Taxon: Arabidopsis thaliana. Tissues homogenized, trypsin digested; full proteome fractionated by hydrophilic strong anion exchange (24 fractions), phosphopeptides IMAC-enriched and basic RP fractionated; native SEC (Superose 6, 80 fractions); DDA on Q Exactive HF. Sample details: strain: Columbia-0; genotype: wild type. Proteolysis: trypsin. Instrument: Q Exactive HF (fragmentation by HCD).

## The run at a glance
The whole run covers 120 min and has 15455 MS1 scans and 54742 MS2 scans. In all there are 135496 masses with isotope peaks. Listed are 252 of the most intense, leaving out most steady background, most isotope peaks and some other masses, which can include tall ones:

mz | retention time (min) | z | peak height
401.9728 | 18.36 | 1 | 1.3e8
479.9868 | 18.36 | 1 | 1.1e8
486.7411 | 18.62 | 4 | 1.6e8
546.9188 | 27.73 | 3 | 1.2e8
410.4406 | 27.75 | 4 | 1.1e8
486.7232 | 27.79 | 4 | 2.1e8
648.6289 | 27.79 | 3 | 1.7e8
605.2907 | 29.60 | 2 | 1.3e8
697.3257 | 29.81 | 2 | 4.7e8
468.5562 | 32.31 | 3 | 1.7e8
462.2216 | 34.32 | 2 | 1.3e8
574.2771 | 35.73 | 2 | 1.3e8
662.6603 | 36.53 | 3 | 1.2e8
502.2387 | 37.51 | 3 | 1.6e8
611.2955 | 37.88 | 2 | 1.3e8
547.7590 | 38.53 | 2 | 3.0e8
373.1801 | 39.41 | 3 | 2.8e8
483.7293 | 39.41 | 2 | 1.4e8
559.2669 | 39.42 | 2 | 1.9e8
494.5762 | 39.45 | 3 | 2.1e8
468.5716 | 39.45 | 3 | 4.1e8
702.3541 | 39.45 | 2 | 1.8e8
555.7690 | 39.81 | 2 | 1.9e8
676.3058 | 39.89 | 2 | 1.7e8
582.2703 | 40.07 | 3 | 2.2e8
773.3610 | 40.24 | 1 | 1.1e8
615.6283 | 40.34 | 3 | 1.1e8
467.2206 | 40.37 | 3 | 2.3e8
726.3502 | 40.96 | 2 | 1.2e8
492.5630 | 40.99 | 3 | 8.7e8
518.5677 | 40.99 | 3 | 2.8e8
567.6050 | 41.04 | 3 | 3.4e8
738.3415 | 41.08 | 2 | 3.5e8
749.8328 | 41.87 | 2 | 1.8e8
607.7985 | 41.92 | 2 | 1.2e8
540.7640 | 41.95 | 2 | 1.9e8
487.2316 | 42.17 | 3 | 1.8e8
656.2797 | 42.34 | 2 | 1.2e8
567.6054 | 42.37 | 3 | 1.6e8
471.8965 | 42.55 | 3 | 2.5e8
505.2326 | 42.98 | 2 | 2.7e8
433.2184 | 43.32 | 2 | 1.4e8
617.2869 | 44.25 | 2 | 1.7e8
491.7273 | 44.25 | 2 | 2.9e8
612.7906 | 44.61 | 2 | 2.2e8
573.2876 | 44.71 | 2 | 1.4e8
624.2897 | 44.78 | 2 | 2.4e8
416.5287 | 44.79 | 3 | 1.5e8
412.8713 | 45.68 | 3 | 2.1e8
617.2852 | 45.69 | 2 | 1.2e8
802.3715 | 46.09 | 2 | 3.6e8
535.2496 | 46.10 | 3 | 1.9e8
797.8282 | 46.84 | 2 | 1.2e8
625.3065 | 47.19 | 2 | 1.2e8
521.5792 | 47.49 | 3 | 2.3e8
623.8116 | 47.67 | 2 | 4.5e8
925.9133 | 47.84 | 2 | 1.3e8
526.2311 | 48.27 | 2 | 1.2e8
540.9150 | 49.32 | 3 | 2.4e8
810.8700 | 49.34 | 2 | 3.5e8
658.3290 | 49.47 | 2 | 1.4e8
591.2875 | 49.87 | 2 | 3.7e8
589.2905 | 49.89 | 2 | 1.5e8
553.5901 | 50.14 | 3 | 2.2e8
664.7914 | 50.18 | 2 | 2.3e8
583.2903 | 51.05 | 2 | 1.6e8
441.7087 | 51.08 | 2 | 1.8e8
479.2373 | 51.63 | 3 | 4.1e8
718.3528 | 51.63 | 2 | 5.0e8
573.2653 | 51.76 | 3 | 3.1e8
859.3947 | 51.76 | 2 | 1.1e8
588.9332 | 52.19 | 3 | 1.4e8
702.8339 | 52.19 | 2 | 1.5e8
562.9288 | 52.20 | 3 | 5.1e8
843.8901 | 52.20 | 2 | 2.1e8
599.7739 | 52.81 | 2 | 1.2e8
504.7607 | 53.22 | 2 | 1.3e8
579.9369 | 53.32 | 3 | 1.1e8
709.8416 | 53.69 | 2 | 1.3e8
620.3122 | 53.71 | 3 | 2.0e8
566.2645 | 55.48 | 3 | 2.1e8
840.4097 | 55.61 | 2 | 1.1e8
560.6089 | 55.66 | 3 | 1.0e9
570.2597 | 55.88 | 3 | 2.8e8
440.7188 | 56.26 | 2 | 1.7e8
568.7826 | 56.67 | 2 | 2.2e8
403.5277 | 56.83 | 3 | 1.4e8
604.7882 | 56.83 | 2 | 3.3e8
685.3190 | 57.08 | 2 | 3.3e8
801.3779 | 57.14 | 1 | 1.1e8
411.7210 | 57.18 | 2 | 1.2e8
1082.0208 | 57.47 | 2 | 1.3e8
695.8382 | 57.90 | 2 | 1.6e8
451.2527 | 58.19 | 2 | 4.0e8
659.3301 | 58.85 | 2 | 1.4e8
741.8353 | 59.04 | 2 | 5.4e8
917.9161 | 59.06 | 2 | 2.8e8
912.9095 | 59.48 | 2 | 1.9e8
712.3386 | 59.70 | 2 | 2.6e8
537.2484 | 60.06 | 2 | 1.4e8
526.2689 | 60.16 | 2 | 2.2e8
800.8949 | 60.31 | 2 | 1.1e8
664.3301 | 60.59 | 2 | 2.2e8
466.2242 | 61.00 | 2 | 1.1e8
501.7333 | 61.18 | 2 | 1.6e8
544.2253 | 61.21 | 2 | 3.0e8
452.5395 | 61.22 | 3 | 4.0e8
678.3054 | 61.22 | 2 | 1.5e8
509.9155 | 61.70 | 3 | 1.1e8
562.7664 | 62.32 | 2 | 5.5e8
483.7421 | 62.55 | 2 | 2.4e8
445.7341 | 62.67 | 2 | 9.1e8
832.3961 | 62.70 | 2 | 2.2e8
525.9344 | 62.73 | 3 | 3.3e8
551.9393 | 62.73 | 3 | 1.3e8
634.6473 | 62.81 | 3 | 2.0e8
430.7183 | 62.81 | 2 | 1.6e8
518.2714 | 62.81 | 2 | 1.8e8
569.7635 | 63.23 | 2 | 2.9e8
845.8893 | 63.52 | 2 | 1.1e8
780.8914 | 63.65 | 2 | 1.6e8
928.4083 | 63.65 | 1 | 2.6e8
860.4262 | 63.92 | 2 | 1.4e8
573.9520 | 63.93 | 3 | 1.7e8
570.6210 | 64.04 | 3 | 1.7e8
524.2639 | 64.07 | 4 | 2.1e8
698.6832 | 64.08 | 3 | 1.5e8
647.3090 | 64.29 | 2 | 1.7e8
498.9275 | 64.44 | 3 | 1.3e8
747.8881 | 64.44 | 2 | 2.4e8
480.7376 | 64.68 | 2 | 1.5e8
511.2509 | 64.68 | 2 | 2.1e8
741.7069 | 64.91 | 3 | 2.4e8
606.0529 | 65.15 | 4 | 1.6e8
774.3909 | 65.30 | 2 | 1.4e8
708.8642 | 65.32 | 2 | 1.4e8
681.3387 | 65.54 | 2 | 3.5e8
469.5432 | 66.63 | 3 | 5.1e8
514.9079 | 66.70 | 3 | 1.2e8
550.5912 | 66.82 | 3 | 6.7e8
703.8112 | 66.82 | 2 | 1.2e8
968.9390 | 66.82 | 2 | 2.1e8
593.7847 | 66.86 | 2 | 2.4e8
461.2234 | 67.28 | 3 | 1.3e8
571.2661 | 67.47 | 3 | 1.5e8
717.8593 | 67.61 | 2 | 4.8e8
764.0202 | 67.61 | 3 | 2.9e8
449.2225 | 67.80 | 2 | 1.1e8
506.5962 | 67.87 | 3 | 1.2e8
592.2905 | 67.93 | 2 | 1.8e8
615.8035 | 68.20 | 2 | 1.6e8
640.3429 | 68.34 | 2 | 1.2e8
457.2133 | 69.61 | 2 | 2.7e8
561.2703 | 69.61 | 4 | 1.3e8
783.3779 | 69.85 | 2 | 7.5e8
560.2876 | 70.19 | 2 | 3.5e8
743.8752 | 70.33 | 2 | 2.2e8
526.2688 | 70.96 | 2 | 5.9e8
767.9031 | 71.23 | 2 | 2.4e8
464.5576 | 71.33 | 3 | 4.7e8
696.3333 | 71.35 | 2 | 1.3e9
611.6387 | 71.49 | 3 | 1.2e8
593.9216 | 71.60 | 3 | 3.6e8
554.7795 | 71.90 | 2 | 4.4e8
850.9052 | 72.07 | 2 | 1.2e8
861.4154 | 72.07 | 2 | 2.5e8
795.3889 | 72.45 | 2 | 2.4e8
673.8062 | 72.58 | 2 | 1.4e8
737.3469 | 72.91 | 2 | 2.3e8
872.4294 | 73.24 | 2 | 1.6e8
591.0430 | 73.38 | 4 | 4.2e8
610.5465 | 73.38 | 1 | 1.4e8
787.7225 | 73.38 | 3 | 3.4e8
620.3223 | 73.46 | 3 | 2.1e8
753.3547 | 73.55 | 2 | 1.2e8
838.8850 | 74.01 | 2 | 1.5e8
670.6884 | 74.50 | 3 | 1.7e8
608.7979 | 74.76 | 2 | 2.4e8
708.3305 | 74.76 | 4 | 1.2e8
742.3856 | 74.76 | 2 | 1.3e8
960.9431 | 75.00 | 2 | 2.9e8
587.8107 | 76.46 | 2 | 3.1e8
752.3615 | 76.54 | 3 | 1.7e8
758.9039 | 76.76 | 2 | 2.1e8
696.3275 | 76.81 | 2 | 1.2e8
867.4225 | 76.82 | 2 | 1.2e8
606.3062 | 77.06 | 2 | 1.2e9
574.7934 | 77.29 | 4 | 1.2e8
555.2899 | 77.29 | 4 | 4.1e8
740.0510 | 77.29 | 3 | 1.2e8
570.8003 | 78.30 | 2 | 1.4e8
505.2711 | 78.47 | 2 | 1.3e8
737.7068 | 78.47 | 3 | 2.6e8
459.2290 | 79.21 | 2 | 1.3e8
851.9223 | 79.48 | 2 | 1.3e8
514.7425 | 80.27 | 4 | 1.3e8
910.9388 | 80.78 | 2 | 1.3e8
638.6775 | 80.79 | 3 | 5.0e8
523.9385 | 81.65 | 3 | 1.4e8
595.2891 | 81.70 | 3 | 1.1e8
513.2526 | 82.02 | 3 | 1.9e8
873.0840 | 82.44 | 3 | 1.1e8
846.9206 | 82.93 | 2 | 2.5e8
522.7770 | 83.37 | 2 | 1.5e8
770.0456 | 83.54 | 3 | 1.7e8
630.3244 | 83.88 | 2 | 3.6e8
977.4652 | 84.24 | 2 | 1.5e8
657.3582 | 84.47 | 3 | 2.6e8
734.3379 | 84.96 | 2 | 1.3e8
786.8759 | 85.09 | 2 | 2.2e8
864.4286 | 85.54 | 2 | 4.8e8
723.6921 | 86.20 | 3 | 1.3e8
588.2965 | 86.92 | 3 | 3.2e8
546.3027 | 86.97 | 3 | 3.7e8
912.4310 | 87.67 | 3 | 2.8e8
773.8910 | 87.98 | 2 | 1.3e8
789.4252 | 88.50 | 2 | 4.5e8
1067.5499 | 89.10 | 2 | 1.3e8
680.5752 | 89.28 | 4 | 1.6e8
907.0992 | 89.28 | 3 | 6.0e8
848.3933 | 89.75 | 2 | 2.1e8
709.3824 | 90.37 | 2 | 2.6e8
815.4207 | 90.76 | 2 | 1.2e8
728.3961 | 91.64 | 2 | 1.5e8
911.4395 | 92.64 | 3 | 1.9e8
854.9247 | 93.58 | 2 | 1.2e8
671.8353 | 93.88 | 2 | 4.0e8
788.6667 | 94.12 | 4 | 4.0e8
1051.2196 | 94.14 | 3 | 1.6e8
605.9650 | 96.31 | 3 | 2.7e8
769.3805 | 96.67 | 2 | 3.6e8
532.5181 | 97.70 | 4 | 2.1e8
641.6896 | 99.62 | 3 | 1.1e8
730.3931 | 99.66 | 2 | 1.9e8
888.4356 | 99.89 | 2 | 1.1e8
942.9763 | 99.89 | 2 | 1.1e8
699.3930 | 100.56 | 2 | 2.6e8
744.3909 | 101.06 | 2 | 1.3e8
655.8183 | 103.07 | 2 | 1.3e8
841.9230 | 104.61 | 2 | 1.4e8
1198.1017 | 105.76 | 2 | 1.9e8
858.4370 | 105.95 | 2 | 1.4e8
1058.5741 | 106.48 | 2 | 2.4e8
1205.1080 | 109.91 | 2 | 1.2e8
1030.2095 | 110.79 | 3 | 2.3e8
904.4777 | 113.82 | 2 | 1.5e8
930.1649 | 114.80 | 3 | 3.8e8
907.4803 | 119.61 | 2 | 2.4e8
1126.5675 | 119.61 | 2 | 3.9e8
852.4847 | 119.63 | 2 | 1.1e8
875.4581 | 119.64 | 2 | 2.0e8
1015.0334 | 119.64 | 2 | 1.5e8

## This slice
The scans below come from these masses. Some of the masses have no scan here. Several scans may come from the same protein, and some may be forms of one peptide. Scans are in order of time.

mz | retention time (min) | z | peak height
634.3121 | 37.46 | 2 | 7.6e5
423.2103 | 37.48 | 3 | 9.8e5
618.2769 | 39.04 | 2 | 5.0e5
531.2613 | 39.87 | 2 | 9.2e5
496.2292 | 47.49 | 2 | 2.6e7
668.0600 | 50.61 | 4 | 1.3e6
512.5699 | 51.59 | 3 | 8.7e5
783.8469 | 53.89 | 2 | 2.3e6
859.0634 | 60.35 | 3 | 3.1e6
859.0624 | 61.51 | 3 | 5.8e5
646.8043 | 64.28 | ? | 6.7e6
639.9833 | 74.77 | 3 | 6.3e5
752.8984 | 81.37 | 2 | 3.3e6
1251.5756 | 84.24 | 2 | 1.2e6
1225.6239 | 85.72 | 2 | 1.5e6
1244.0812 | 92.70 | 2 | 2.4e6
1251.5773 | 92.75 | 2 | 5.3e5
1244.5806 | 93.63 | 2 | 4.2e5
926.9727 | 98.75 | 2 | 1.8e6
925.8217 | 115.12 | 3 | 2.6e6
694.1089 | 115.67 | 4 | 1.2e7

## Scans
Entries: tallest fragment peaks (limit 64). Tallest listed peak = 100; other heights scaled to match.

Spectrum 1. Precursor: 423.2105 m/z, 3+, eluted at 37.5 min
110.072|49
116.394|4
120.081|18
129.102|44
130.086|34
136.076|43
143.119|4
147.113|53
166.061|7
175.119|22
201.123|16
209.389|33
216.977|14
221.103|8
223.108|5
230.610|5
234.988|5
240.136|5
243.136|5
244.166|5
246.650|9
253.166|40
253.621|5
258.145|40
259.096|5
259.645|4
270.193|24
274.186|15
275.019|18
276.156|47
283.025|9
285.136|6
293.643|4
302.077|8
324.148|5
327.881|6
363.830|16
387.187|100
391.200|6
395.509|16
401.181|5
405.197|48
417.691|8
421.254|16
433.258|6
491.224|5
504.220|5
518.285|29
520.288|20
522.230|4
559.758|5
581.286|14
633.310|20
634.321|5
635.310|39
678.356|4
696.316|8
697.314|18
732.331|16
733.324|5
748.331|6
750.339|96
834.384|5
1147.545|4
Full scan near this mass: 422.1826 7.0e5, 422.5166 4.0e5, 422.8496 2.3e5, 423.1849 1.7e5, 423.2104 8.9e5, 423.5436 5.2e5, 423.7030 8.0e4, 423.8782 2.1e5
First choice: IRYSDDIEEK (99%)
Annotated peaks: y3-18 at 387.187; b6 at 750.339; y1 at 147.113; y3 at 405.197; y2 at 276.156; y1-18 at 129.102; Y immonium at 136.076; y2-18 at 258.145; b2-17 at 253.166; b5 at 635.310; y1-17 at 130.086; y4 at 518.285; b2 at 270.193; y5 at 633.310; b4 at 520.288; b6-18 at 732.331; y6 at 748.331; b3 at 433.258; b6-17 at 733.324; internal IE at 243.136; internal RYSD at 522.230; y4(2+) at 259.645

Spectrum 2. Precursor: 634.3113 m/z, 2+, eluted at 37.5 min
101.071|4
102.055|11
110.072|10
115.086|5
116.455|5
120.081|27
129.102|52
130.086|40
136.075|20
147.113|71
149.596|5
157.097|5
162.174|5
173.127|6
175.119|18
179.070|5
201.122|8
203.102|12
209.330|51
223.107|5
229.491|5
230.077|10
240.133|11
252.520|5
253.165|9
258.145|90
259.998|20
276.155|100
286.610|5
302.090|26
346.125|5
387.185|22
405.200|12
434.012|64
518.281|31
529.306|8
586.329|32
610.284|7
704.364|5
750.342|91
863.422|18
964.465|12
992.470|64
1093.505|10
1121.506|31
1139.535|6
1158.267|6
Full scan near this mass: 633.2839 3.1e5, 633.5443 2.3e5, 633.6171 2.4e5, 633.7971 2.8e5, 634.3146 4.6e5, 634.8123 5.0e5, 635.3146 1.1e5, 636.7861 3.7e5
Same neutral mass as scan 1, at another charge and at about the same time. Recurring here: scan 1's b6, y1, y2, y3 and y4.
First choice: IRYSDDIEEK (90%)
Annotated peaks: y2 at 276.155; b6 at 750.342; y2-18 at 258.145; y1 at 147.113; b8 at 992.470; y1-18 at 129.102; y1-17 at 130.086; y4 at 518.281; b9 at 1121.506; y3-18 at 387.185; Y immonium at 136.075; b7 at 863.422; y3 at 405.200; E immonium at 102.055; b2-17 at 253.165

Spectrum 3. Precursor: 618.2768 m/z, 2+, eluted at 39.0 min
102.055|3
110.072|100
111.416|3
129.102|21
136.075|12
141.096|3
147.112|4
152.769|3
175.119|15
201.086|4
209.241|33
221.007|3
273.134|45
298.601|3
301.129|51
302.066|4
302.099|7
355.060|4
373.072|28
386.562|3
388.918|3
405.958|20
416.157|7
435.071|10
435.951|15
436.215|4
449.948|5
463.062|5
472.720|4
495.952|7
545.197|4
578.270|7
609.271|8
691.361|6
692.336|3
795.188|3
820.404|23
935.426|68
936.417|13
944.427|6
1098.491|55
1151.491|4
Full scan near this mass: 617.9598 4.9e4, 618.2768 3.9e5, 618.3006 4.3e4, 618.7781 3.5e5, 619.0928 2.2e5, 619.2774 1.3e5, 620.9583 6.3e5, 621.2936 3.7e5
First choice: HYDELNTGMR (99%)
Annotated peaks: H immonium at 110.072; y8 at 935.426; y9 at 1098.491; b2 at 301.129; a2 at 273.134; y7 at 820.404; y1 at 175.119; Y immonium at 136.075; parent-18(2+) at 609.271; y5 at 578.270; b3 at 416.157; y6 at 691.361; b4 at 545.197; E immonium at 102.055

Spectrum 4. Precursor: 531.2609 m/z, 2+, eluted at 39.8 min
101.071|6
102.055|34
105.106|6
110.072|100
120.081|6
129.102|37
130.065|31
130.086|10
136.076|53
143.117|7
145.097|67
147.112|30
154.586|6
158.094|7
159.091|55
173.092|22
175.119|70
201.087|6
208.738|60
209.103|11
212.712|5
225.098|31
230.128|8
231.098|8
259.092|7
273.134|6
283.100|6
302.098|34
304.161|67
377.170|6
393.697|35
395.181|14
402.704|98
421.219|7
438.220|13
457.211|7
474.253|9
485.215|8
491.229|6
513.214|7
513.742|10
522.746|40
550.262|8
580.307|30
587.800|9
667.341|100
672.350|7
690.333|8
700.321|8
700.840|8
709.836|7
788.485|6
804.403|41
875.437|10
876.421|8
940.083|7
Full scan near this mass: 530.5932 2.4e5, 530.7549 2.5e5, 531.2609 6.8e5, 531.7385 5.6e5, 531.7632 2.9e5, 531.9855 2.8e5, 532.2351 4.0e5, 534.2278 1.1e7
First choice: WAHSYIER (99%)
Annotated peaks: H immonium at 110.072; y5 at 667.341; y6(2+) at 402.704; y1 at 175.119; y2 at 304.161; W immonium at 159.091; Y immonium at 136.076; y6 at 804.403; parent-17(2+) at 522.746; y6-18(2+) at 393.697; E immonium at 102.055; internal HS at 225.098; y4 at 580.307; b3 at 395.181; y7(2+) at 438.220; internal AH at 209.103; y7 at 875.437; a2 at 230.128; y1-17 at 158.094; b3-18 at 377.170

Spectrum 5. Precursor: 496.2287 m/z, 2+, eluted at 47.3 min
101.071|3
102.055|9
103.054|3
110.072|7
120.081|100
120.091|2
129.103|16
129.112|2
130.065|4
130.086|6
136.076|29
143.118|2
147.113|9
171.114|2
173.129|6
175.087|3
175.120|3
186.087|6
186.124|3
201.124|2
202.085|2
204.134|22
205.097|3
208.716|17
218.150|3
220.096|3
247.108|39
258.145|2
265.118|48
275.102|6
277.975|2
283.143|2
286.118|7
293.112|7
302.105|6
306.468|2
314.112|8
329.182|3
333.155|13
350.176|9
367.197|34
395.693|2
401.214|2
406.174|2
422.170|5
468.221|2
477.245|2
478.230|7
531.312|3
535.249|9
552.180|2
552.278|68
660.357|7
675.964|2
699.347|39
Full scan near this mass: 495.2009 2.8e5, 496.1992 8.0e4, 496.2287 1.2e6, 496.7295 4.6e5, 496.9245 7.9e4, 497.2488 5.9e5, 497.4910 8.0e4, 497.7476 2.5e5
First choice: EYFGQYGK (99%)
Annotated peaks: F immonium at 120.081; y5 at 552.278; a2 at 265.118; y6 at 699.347; y3 at 367.197; Y immonium at 136.076; y2 at 204.134; y1-18 at 129.103; internal FGQ at 333.155; y5-17 at 535.249; y6(2+) at 350.176; y1 at 147.113; a1 at 102.055; b2 at 293.112; y4-17 at 478.230; b2-18 at 275.102; internal GQ at 186.087; y1-17 at 130.086; b3-18 at 422.170; Q immonium at 101.071; y2-18 at 186.124; internal FG at 205.097; y4-18 at 477.245; internal GQYG at 406.174

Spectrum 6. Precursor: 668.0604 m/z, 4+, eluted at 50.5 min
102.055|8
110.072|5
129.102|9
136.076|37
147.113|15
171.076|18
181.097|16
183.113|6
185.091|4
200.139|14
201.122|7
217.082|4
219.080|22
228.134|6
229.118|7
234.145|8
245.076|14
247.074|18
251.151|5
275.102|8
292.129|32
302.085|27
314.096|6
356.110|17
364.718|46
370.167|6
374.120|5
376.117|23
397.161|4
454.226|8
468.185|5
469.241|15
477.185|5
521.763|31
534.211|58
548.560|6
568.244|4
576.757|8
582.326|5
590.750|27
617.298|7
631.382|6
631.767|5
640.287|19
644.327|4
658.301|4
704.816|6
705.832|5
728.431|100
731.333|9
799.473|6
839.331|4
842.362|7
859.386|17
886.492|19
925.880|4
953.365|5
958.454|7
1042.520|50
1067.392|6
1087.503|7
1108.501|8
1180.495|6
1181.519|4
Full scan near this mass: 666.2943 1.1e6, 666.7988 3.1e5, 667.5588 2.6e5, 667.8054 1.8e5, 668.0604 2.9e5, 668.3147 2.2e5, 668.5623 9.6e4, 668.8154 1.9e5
First choice: SHDHTSSSNNIVEEDESAPSNAVIK isolated at M+2 (99%)
Annotated peaks: y7 at 728.431; b10(2+) at 534.211; y7(2+) at 364.718; b11(2+) at 590.750; b12(2+) at 640.287; y9 at 886.492; internal EED-18 at 356.110; y1 at 147.113; internal PSNAV at 469.241; internal ED at 245.076; internal NI-28 at 200.139; y1-18 at 129.102; E immonium at 102.055; y21-17(2+) at 1087.503; internal VE at 229.118; y18(2+) at 958.454; internal VE-28 at 201.122; y6 at 631.382; b13(2+) at 704.816; y8 at 799.473; internal NI at 228.134; b11 at 1180.495; b4 at 477.185; H immonium at 110.072; internal EED at 374.120; b9 at 953.365; b12-17(2+) at 631.767; b9-18(2+) at 468.185; internal PSNAVI at 582.326; internal PS at 185.091; b17-18(2+) at 925.880; b8 at 839.331; internal ES at 217.082

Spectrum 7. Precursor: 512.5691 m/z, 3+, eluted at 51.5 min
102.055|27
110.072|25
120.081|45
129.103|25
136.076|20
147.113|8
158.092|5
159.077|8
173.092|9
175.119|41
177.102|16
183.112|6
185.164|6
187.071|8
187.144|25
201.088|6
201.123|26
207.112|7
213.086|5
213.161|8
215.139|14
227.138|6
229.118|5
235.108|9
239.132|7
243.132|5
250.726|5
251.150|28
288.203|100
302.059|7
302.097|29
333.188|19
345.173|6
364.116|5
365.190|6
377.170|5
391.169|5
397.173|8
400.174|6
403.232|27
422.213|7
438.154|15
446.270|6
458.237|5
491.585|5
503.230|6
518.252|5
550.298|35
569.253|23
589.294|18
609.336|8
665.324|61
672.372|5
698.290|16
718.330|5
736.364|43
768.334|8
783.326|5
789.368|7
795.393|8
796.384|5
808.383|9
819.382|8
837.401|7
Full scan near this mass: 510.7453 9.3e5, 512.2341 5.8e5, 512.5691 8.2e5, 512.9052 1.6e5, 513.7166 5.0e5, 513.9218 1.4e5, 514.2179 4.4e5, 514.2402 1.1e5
First choice: LHNGM[+15.9949]ETADFDLR isolated at M+1 (99%)
Annotated peaks: y2 at 288.203; y5 at 665.324; F immonium at 120.081; y6 at 736.364; y1 at 175.119; y4 at 550.298; b2 at 251.150; E immonium at 102.055; y3 at 403.232; internal DL-28 at 201.123; H immonium at 110.072; b5 at 569.253; b6 at 698.290; internal TA at 173.092; internal AD at 187.071; internal AD-28 at 159.077; b4 at 422.213; y7 at 837.401; b7(2+) at 400.174; b3 at 365.190; internal DL at 229.118; b7-18(2+) at 391.169; y1-17 at 158.092

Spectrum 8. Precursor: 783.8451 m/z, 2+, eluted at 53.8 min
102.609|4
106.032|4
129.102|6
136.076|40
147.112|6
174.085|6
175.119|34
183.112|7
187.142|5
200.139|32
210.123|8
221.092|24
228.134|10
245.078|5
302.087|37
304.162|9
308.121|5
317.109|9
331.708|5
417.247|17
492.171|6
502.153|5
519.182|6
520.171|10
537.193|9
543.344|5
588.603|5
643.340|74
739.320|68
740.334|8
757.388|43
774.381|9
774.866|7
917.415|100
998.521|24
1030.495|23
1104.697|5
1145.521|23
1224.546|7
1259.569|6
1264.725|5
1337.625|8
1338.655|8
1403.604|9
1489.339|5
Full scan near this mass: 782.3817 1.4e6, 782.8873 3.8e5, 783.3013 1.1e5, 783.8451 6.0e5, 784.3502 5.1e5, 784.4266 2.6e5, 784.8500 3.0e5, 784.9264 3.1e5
First choice: YGSNDLC[+57.0215]NPELER (99%)
Annotated peaks: y7 at 917.415; y5 at 643.340; y6 at 757.388; Y immonium at 136.076; y1 at 175.119; b2 at 221.092; y9 at 1145.521; y8 at 1030.495; y3 at 417.247; b5-17 at 520.171; internal SND at 317.109; b5 at 537.193; y12 at 1403.604; y2 at 304.162; b5-18 at 519.182; y10 at 1259.569; b3 at 308.121

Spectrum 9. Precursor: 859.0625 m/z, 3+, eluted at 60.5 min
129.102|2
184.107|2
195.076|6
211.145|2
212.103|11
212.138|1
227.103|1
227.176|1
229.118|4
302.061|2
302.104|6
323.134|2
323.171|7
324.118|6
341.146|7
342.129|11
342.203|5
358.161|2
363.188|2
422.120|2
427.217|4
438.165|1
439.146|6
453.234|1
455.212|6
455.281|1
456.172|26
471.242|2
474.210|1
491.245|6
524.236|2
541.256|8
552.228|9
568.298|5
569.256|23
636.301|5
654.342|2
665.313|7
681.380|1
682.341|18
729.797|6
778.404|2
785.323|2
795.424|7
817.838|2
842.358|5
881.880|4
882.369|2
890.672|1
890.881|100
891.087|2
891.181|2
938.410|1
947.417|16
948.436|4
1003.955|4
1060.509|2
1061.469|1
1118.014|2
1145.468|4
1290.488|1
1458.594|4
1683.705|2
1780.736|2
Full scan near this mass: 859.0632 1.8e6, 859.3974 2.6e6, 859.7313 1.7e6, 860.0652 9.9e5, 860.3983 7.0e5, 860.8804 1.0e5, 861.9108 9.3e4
First choice: NPEDIIIPPQPTDHC[+57.0215]QNDQSEK (99%)
Annotated peaks: y15(2+) at 890.881; b4 at 456.172; b5 at 569.256; b6 at 682.341; y16(2+) at 947.417; b2 at 212.103; internal PED at 342.129; b5-17 at 552.228; internal PPQ at 323.171; b3 at 341.146; b6-17 at 665.313; b7 at 795.424; b4-17 at 439.146; internal PEDI at 455.212; y4 at 491.245; y12(2+) at 729.797; b2-17 at 195.076; b3-17 at 324.118; internal DII at 342.203; internal PPQPTD at 636.301; internal PEDII at 568.298; y14(2+) at 842.358; y15-18(2+) at 881.880; y12 at 1458.594; internal DI at 229.118; y17(2+) at 1003.955; y9 at 1145.468; y15-17(2+) at 882.369; y13-17(2+) at 785.323; y14 at 1683.705; internal EDI at 358.161; a6 at 654.342; y15 at 1780.736; y3 at 363.188; internal EDII at 471.242; b3-18 at 323.134; internal IP at 211.145; y18(2+) at 1060.509; b7-17 at 778.404; a2 at 184.107; y19(2+) at 1118.014; y1-18 at 129.102; internal II at 227.176; internal PE at 227.103; y16-18(2+) at 938.410; b4-18 at 438.165; internal PEDIII at 681.380

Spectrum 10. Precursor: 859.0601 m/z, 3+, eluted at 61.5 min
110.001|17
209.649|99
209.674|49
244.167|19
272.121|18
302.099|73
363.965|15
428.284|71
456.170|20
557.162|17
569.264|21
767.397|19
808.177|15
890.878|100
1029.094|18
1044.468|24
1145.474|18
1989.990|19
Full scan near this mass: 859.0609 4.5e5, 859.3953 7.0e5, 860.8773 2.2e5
Same precursor as scan 9. Recurring here: that scan's b4, b5, y9 and y15(2+).
First choice: NPEDIIIPPQPTDHC[+57.0215]QNDQSEK (60%)
Annotated peaks: y15(2+) at 890.878; b5 at 569.264; b4 at 456.170; y9 at 1145.474

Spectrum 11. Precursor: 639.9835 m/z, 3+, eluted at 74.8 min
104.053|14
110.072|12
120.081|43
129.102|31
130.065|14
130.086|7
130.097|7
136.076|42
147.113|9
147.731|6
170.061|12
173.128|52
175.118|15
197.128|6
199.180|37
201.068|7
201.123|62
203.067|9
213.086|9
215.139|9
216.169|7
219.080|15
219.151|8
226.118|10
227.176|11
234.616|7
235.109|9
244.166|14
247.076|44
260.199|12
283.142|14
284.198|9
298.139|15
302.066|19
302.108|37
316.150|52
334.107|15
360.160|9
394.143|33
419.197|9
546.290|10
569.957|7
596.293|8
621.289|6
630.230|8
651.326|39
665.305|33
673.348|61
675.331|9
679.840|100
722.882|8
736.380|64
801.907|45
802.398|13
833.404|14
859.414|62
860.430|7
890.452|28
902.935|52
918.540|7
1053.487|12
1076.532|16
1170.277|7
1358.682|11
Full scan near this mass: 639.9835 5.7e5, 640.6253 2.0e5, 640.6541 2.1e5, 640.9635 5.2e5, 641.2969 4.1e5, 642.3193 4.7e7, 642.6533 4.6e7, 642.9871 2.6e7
First choice: LSDMLGPQWSKEELER (99%)
Annotated peaks: y11(2+) at 679.840; y12(2+) at 736.380; b2 at 201.123; y14(2+) at 859.414; a2 at 173.128; b3 at 316.150; y15(2+) at 902.935; y13(2+) at 801.907; internal DM at 247.076; y10(2+) at 651.326; y7 at 890.452; y8 at 1076.532; y1 at 175.118; internal SDM at 334.107; b3-18 at 298.139; internal DM-28 at 219.080; M immonium at 104.053; internal GPQ at 283.142; y11 at 1358.682; internal PQ at 226.118; y4 at 546.290; internal SD at 203.067; y5 at 675.331; internal DML at 360.160

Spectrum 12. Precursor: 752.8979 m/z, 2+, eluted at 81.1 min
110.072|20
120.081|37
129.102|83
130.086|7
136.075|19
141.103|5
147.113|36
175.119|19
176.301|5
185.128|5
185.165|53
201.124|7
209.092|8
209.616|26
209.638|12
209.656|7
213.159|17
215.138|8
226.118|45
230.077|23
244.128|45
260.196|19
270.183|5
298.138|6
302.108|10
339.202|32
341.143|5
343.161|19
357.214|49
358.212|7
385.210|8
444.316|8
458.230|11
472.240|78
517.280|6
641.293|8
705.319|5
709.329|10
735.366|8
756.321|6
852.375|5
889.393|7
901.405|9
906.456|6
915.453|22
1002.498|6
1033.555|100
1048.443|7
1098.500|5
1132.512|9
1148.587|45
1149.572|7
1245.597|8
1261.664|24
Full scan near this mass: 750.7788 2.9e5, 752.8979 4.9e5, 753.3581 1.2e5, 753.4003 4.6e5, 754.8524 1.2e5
First choice: DKLDPAEYEALLK (99%)
Annotated peaks: y9 at 1033.555; y1-18 at 129.102; b4 at 472.240; b3 at 357.214; y10 at 1148.587; b2-18 at 226.118; b2 at 244.128; y1 at 147.113; b3-18 at 339.202; y11 at 1261.664; y2 at 260.196; Y immonium at 136.075; b10 at 1132.512; y4 at 444.316; b11 at 1245.597; y1-17 at 130.086; internal PAE at 298.138; y9(2+) at 517.280; internal AL at 185.128

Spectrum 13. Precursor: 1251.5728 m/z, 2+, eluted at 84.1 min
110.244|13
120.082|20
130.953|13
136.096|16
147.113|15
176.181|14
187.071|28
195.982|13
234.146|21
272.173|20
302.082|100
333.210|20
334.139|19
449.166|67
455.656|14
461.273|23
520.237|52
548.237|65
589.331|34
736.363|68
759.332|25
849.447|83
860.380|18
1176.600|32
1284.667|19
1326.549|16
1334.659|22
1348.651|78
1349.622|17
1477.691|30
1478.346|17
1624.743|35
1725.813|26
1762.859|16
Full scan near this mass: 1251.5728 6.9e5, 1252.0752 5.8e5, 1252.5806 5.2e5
First choice: GEFDVQTTFEGDNNVLM[+15.9949]QQVSK (99%)
Annotated peaks: y7 at 849.447; y12 at 1348.651; y6 at 736.363; b4 at 449.166; b5 at 548.237; a5 at 520.237; y14 at 1624.743; y5 at 589.331; y10 at 1176.600; y13 at 1477.691; b2 at 187.071; y15 at 1725.813; b7-18 at 759.332; y4 at 461.273; y2 at 234.146; y3 at 333.210; F immonium at 120.082; b3 at 334.139; b8-18 at 860.380; b12 at 1326.549; y16-64 at 1762.859; y1 at 147.113

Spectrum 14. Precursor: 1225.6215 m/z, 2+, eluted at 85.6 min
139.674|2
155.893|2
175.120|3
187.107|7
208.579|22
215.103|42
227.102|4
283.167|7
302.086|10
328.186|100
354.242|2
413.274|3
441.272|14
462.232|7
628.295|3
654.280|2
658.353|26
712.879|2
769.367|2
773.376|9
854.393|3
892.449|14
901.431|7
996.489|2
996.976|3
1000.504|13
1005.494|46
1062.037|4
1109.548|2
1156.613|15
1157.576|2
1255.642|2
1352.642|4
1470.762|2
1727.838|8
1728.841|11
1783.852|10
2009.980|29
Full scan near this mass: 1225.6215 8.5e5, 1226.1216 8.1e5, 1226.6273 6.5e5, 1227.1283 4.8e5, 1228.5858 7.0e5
First choice: DVLIPEPSENTVGVVQDPVSAER (99%)
Annotated peaks: b3 at 328.186; y19(2+) at 1005.494; b2 at 215.103; y19 at 2009.980; y6 at 658.353; y11 at 1156.613; b4 at 441.272; y17(2+) at 892.449; y9 at 1000.504; y17 at 1783.852; y7 at 773.376; a2 at 187.107; y8 at 901.431; y4 at 462.232; y20(2+) at 1062.037; internal PE at 227.102; y1 at 175.120; a4 at 413.274; internal PSENTV at 628.295; y19-17(2+) at 996.976; y12 at 1255.642; y19-18(2+) at 996.489; y14 at 1470.762

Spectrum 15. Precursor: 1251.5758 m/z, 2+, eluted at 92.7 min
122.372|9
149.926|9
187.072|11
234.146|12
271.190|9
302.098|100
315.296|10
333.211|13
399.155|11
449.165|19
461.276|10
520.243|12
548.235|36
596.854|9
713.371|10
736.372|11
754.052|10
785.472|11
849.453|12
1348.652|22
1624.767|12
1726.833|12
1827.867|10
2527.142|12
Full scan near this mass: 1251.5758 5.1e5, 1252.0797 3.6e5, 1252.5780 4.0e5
Same precursor as scan 13, but 9 min later. Recurring here: scan 13's b5, y2, y3, y4, y6, y7, y12 and y14.
First choice: GEFDVQTTFEGDNNVLM[+15.9949]QQVSK (90%)
Annotated peaks: internal EGD at 302.098; b5 at 548.235; y12 at 1348.652; b4 at 449.165; y3 at 333.211; y2 at 234.146; y14 at 1624.767; y7 at 849.453; a5 at 520.243; b2 at 187.072; y6 at 736.372; y4 at 461.276

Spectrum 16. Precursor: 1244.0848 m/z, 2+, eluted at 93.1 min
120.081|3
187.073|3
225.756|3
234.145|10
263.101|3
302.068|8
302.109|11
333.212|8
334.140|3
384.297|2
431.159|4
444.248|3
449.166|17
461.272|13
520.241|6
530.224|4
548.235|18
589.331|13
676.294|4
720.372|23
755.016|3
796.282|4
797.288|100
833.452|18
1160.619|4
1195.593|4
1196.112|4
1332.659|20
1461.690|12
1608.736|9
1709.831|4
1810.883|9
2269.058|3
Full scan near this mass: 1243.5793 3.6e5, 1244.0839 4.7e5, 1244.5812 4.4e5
First choice: GEFDVQTTFEGDNNVLMQQVSK isolated at M+1 (99%)
Annotated peaks: y6 at 720.372; y12 at 1332.659; y7 at 833.452; b5 at 548.235; b4 at 449.166; y4 at 461.272; y5 at 589.331; y13 at 1461.690; y2 at 234.145; y16 at 1810.883; y3 at 333.212; a5 at 520.241; b5-18 at 530.224; y15 at 1709.831; b6 at 676.294; b4-18 at 431.159; y10 at 1160.619; y4-17 at 444.248; b2 at 187.073; internal FD at 263.101; F immonium at 120.081; b3 at 334.140

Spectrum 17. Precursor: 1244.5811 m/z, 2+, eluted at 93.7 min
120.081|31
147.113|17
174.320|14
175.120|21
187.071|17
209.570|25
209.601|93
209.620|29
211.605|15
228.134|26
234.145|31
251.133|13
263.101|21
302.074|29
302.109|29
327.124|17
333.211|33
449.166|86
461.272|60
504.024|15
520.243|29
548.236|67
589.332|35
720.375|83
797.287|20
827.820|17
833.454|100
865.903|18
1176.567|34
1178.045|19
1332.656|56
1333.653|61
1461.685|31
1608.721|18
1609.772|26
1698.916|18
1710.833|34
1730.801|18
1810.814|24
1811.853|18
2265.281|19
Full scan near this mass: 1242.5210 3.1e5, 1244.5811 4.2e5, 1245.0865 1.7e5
First choice: GEFDVQTTFEGDNNVLMQQVSK isolated at M+2 (80%) or GEFDVQTTFEGDN[+0.9840]NVLMQQVSK isolated at M+1 (10%) or GEFDVQTTFEGDNN[+0.9840]VLMQQVSK isolated at M+1 (10%)
The 1 Da shift has two readings: isotope or deamidation.
Annotated peaks under the best match: y7 at 833.454; b4 at 449.166; y6 at 720.375; b5 at 548.236; y12 iso1 at 1333.653; y4 at 461.272; y12 at 1332.656; y5 at 589.332; y3 at 333.211; F immonium at 120.081; y2 at 234.145; y13 at 1461.685; a5 at 520.243; internal VQ at 228.134; internal FD at 263.101; b2 at 187.071; y1 at 147.113

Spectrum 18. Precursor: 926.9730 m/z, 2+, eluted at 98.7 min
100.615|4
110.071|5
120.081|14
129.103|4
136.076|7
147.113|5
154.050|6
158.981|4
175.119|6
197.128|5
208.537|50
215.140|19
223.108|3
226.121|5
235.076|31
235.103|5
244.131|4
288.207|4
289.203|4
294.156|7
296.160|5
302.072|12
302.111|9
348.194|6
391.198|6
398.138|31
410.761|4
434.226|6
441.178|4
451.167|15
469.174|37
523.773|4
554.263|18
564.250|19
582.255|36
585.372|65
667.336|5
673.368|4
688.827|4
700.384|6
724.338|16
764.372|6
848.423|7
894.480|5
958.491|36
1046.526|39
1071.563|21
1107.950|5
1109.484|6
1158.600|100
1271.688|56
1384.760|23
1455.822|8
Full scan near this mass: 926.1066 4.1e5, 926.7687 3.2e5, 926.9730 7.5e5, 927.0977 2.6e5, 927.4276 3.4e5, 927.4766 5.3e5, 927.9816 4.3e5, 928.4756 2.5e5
First choice: SM[+15.9949]YALISLEEDPSLLR (99%)
Annotated peaks: y10 at 1158.600; y5 at 585.372; y11 at 1271.688; b4 at 469.174; b5 at 582.255; y8 at 958.491; b2 at 235.076; b3 at 398.138; y12 at 1384.760; y9 at 1071.563; b5-18 at 564.250; a5 at 554.263; b4-18 at 451.167; y13 at 1455.822; Y immonium at 136.076; y1 at 175.119; b7-18 at 764.372; internal YAL at 348.194; a4 at 441.178; y2 at 288.207

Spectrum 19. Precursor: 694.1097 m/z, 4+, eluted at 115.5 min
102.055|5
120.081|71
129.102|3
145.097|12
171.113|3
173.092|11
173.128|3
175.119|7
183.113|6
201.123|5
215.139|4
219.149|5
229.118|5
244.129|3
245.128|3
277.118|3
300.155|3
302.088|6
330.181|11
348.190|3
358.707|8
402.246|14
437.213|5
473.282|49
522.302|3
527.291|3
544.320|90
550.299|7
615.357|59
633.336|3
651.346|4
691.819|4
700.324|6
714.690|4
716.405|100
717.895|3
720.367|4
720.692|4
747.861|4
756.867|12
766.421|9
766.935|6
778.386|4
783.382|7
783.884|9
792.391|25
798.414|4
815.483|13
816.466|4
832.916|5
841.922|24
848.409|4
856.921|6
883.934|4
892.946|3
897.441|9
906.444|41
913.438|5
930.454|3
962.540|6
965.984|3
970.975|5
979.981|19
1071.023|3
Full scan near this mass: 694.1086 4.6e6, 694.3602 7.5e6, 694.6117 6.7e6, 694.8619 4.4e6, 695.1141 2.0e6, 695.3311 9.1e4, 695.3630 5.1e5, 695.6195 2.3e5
First choice: EIGHLTFDKDDQLAVEFVTAAANIR (99%)
Annotated peaks: y7 at 716.405; y5 at 544.320; F immonium at 120.081; y6 at 615.357; y4 at 473.282; b16(2+) at 906.444; b14(2+) at 792.391; b15(2+) at 841.922; b17(2+) at 979.981; y3 at 402.246; internal TA-28 at 145.097; b13(2+) at 756.867; internal TA at 173.092; internal FVT-18 at 330.181; b16-18(2+) at 897.441; b14-18(2+) iso1 at 783.884; y7(2+) at 358.707; b5 at 550.299; b14-18(2+) at 783.382; y1 at 175.119; internal VT-18 at 183.113; b12(2+) at 700.324; y9 at 962.540; b4 at 437.213; b15-18(2+) at 832.916; a1 at 102.055; b17-18(2+) at 970.975; internal VE at 229.118; b8 at 913.438; internal VT at 201.123; b19(3+) at 720.367; b7 at 798.414; b6 at 651.346; b13-18(2+) at 747.861; a2 at 215.139; b12-17(2+) at 691.819; internal FVT at 348.190; internal DK at 244.129; y5-17 at 527.291; internal IG at 171.113; b6-18 at 633.336; b19-18(2+) at 1071.023; b3 at 300.155; internal EF at 277.118; internal VT-28 at 173.128; a5 at 522.302

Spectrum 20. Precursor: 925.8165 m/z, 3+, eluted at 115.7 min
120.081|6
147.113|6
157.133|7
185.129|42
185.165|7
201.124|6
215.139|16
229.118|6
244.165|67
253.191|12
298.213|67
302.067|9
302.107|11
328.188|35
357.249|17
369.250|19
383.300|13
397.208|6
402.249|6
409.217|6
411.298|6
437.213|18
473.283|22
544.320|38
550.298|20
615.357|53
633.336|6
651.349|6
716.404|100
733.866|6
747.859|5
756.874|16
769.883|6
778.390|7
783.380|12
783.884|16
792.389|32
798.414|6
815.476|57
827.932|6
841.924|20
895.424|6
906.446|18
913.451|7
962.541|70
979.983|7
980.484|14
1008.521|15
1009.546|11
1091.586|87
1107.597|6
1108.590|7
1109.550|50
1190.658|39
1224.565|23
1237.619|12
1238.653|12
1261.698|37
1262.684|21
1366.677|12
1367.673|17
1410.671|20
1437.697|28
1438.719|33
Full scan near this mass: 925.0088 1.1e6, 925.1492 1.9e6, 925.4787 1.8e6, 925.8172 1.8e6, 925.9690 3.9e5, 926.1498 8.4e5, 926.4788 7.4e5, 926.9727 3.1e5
First choice: EIGHLTFDKDDQLAVEFVTAAANIR isolated at M+2 (99%)
Annotated peaks: y7 at 716.404; y10 at 1091.586; y9 at 962.541; y8 at 815.476; y6 at 615.357; internal LA at 185.129; y11 at 1190.658; y5 at 544.320; y12 at 1261.698; b14(2+) at 792.389; y4 at 473.283; b15(2+) at 841.924; b5 at 550.298; b4 at 437.213; b16(2+) at 906.446; b14-17(2+) at 783.884; a2 at 215.139; b13(2+) at 756.874; b17(2+) iso1 at 980.484; b14-18(2+) at 783.380; b17(2+) at 979.983; b8 at 913.451; internal LA-28 at 157.133; a4 at 409.217; b8-18 at 895.424; b6-18 at 633.336; y3 at 402.249; internal VE at 229.118; internal VT at 201.124; b6 at 651.349; F immonium at 120.081; b7 at 798.414; b13-18(2+) at 747.859

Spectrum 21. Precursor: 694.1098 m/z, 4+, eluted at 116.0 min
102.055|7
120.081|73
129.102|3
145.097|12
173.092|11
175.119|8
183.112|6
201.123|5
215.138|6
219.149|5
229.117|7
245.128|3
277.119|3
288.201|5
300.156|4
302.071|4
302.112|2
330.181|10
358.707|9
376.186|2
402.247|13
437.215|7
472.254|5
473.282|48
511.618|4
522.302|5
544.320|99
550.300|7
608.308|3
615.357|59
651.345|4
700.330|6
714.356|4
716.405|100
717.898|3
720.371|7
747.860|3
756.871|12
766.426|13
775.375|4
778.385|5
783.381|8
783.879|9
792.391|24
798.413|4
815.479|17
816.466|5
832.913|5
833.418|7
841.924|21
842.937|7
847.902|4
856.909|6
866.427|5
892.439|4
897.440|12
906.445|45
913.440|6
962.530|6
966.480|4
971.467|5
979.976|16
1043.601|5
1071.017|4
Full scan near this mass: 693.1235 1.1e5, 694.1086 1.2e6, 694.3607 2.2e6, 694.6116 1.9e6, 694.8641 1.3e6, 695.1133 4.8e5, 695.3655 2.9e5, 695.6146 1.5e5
Same precursor as scan 19. Recurring here: that scan's b17(2+), y1, y3, y4, y5, y6, y7 and y7(2+).
First choice: EIGHLTFDKDDQLAVEFVTAAANIR (99%)
Annotated peaks: y7 at 716.405; y5 at 544.320; F immonium at 120.081; y6 at 615.357; y4 at 473.282; b16(2+) at 906.445; b14(2+) at 792.391; b15(2+) at 841.924; y8 at 815.479; b17(2+) at 979.976; y3 at 402.247; b13(2+) at 756.871; internal TA-28 at 145.097; b16-18(2+) at 897.440; internal TA at 173.092; y7(2+) at 358.707; b14-17(2+) at 783.879; b14-18(2+) at 783.381; y1 at 175.119; b5 at 550.300; b4 at 437.215; a1 at 102.055; b15-17(2+) at 833.418; internal VE at 229.117; b12(2+) at 700.330; internal VT-18 at 183.112; b8 at 913.440; a2 at 215.138; a5 at 522.302; b15-18(2+) at 832.913; y2 at 288.201; b17-17(2+) at 971.467; internal VT at 201.123; b3 at 300.156; b6 at 651.345; b7 at 798.413; b13-18(2+) at 747.860; internal EF at 277.119; internal VEF at 376.186

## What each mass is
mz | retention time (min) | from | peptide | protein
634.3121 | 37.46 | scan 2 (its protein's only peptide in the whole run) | IRYSDDIEEK | Uncharacterized protein (A0A178VR20) (rests on one peptide)
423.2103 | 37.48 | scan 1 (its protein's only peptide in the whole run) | IRYSDDIEEK | Uncharacterized protein (A0A178VR20) (rests on one peptide)
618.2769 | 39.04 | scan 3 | HYDELNTGMR | ALY3
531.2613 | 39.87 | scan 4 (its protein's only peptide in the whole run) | WAHSYIER | hypothetical protein (A0A7G2FJF1) (rests on one peptide)
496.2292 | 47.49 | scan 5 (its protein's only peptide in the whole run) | EYFGQYGK | Uncharacterized protein (A0A654FD35) (rests on one peptide)
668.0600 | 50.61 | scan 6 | SHDHTSSSNNIVEEDESAPSNAVIK isolated at M+2 | ALY3
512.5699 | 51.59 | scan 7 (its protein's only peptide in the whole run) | LHNGM[+15.9949]ETADFDLR isolated at M+1 | Uncharacterized protein (A0A654FD35) (rests on one peptide)
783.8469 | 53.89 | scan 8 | YGSNDLC[+57.0215]NPELER | ALY3
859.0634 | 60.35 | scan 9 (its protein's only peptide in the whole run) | NPEDIIIPPQPTDHC[+57.0215]QNDQSEK | DRB1 (rests on one peptide)
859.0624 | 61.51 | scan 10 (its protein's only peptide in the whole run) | NPEDIIIPPQPTDHC[+57.0215]QNDQSEK (uncertain) | DRB1, if the peptide is right (rests on one peptide)
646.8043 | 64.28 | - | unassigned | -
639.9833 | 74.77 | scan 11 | LSDMLGPQWSKEELER | ALY3
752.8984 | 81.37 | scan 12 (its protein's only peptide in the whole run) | DKLDPAEYEALLK | PRDA1 (rests on one peptide)
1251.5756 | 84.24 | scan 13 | GEFDVQTTFEGDNNVLM[+15.9949]QQVSK | ACX3
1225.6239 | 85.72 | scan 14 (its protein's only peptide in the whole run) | DVLIPEPSENTVGVVQDPVSAER | PTEN2B (rests on one peptide)
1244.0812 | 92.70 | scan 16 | GEFDVQTTFEGDNNVLMQQVSK isolated at M+1 | ACX3
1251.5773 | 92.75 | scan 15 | GEFDVQTTFEGDNNVLM[+15.9949]QQVSK | ACX3
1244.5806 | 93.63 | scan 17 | GEFDVQTTFEGDNNVLMQQVSK isolated at M+2 (uncertain) | ACX3
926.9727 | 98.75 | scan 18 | SM[+15.9949]YALISLEEDPSLLR | ACX3 (or a close relative)
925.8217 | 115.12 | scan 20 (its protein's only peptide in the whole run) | EIGHLTFDKDDQLAVEFVTAAANIR isolated at M+2 | SAE2 (rests on one peptide)
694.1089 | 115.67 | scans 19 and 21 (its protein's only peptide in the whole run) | EIGHLTFDKDDQLAVEFVTAAANIR | SAE2 (rests on one peptide)

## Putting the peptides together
- Scans 3, 6, 8 and 11: 4 peptides of Protein ALWAYS EARLY 3 (ALY3, Q6A332). These scans cover residues 39-54, 448-460, 531-555 and 677-686 of its 1132 residues.
- Scans 5 and 7: 2 peptides of Uncharacterized protein (At3g45630, A0A654FD35). These scans cover residues 130-137 and 838-850 of its 989 residues.
- Scans 13, 15, 16, 17 and 18: 2 peptides of Acyl-coenzyme A oxidase 3, peroxisomal (ACX3, P0CZ23). These scans cover residues 459-480 and 603-618 of its 675 residues. 1 of the peptides could also come from a close relative.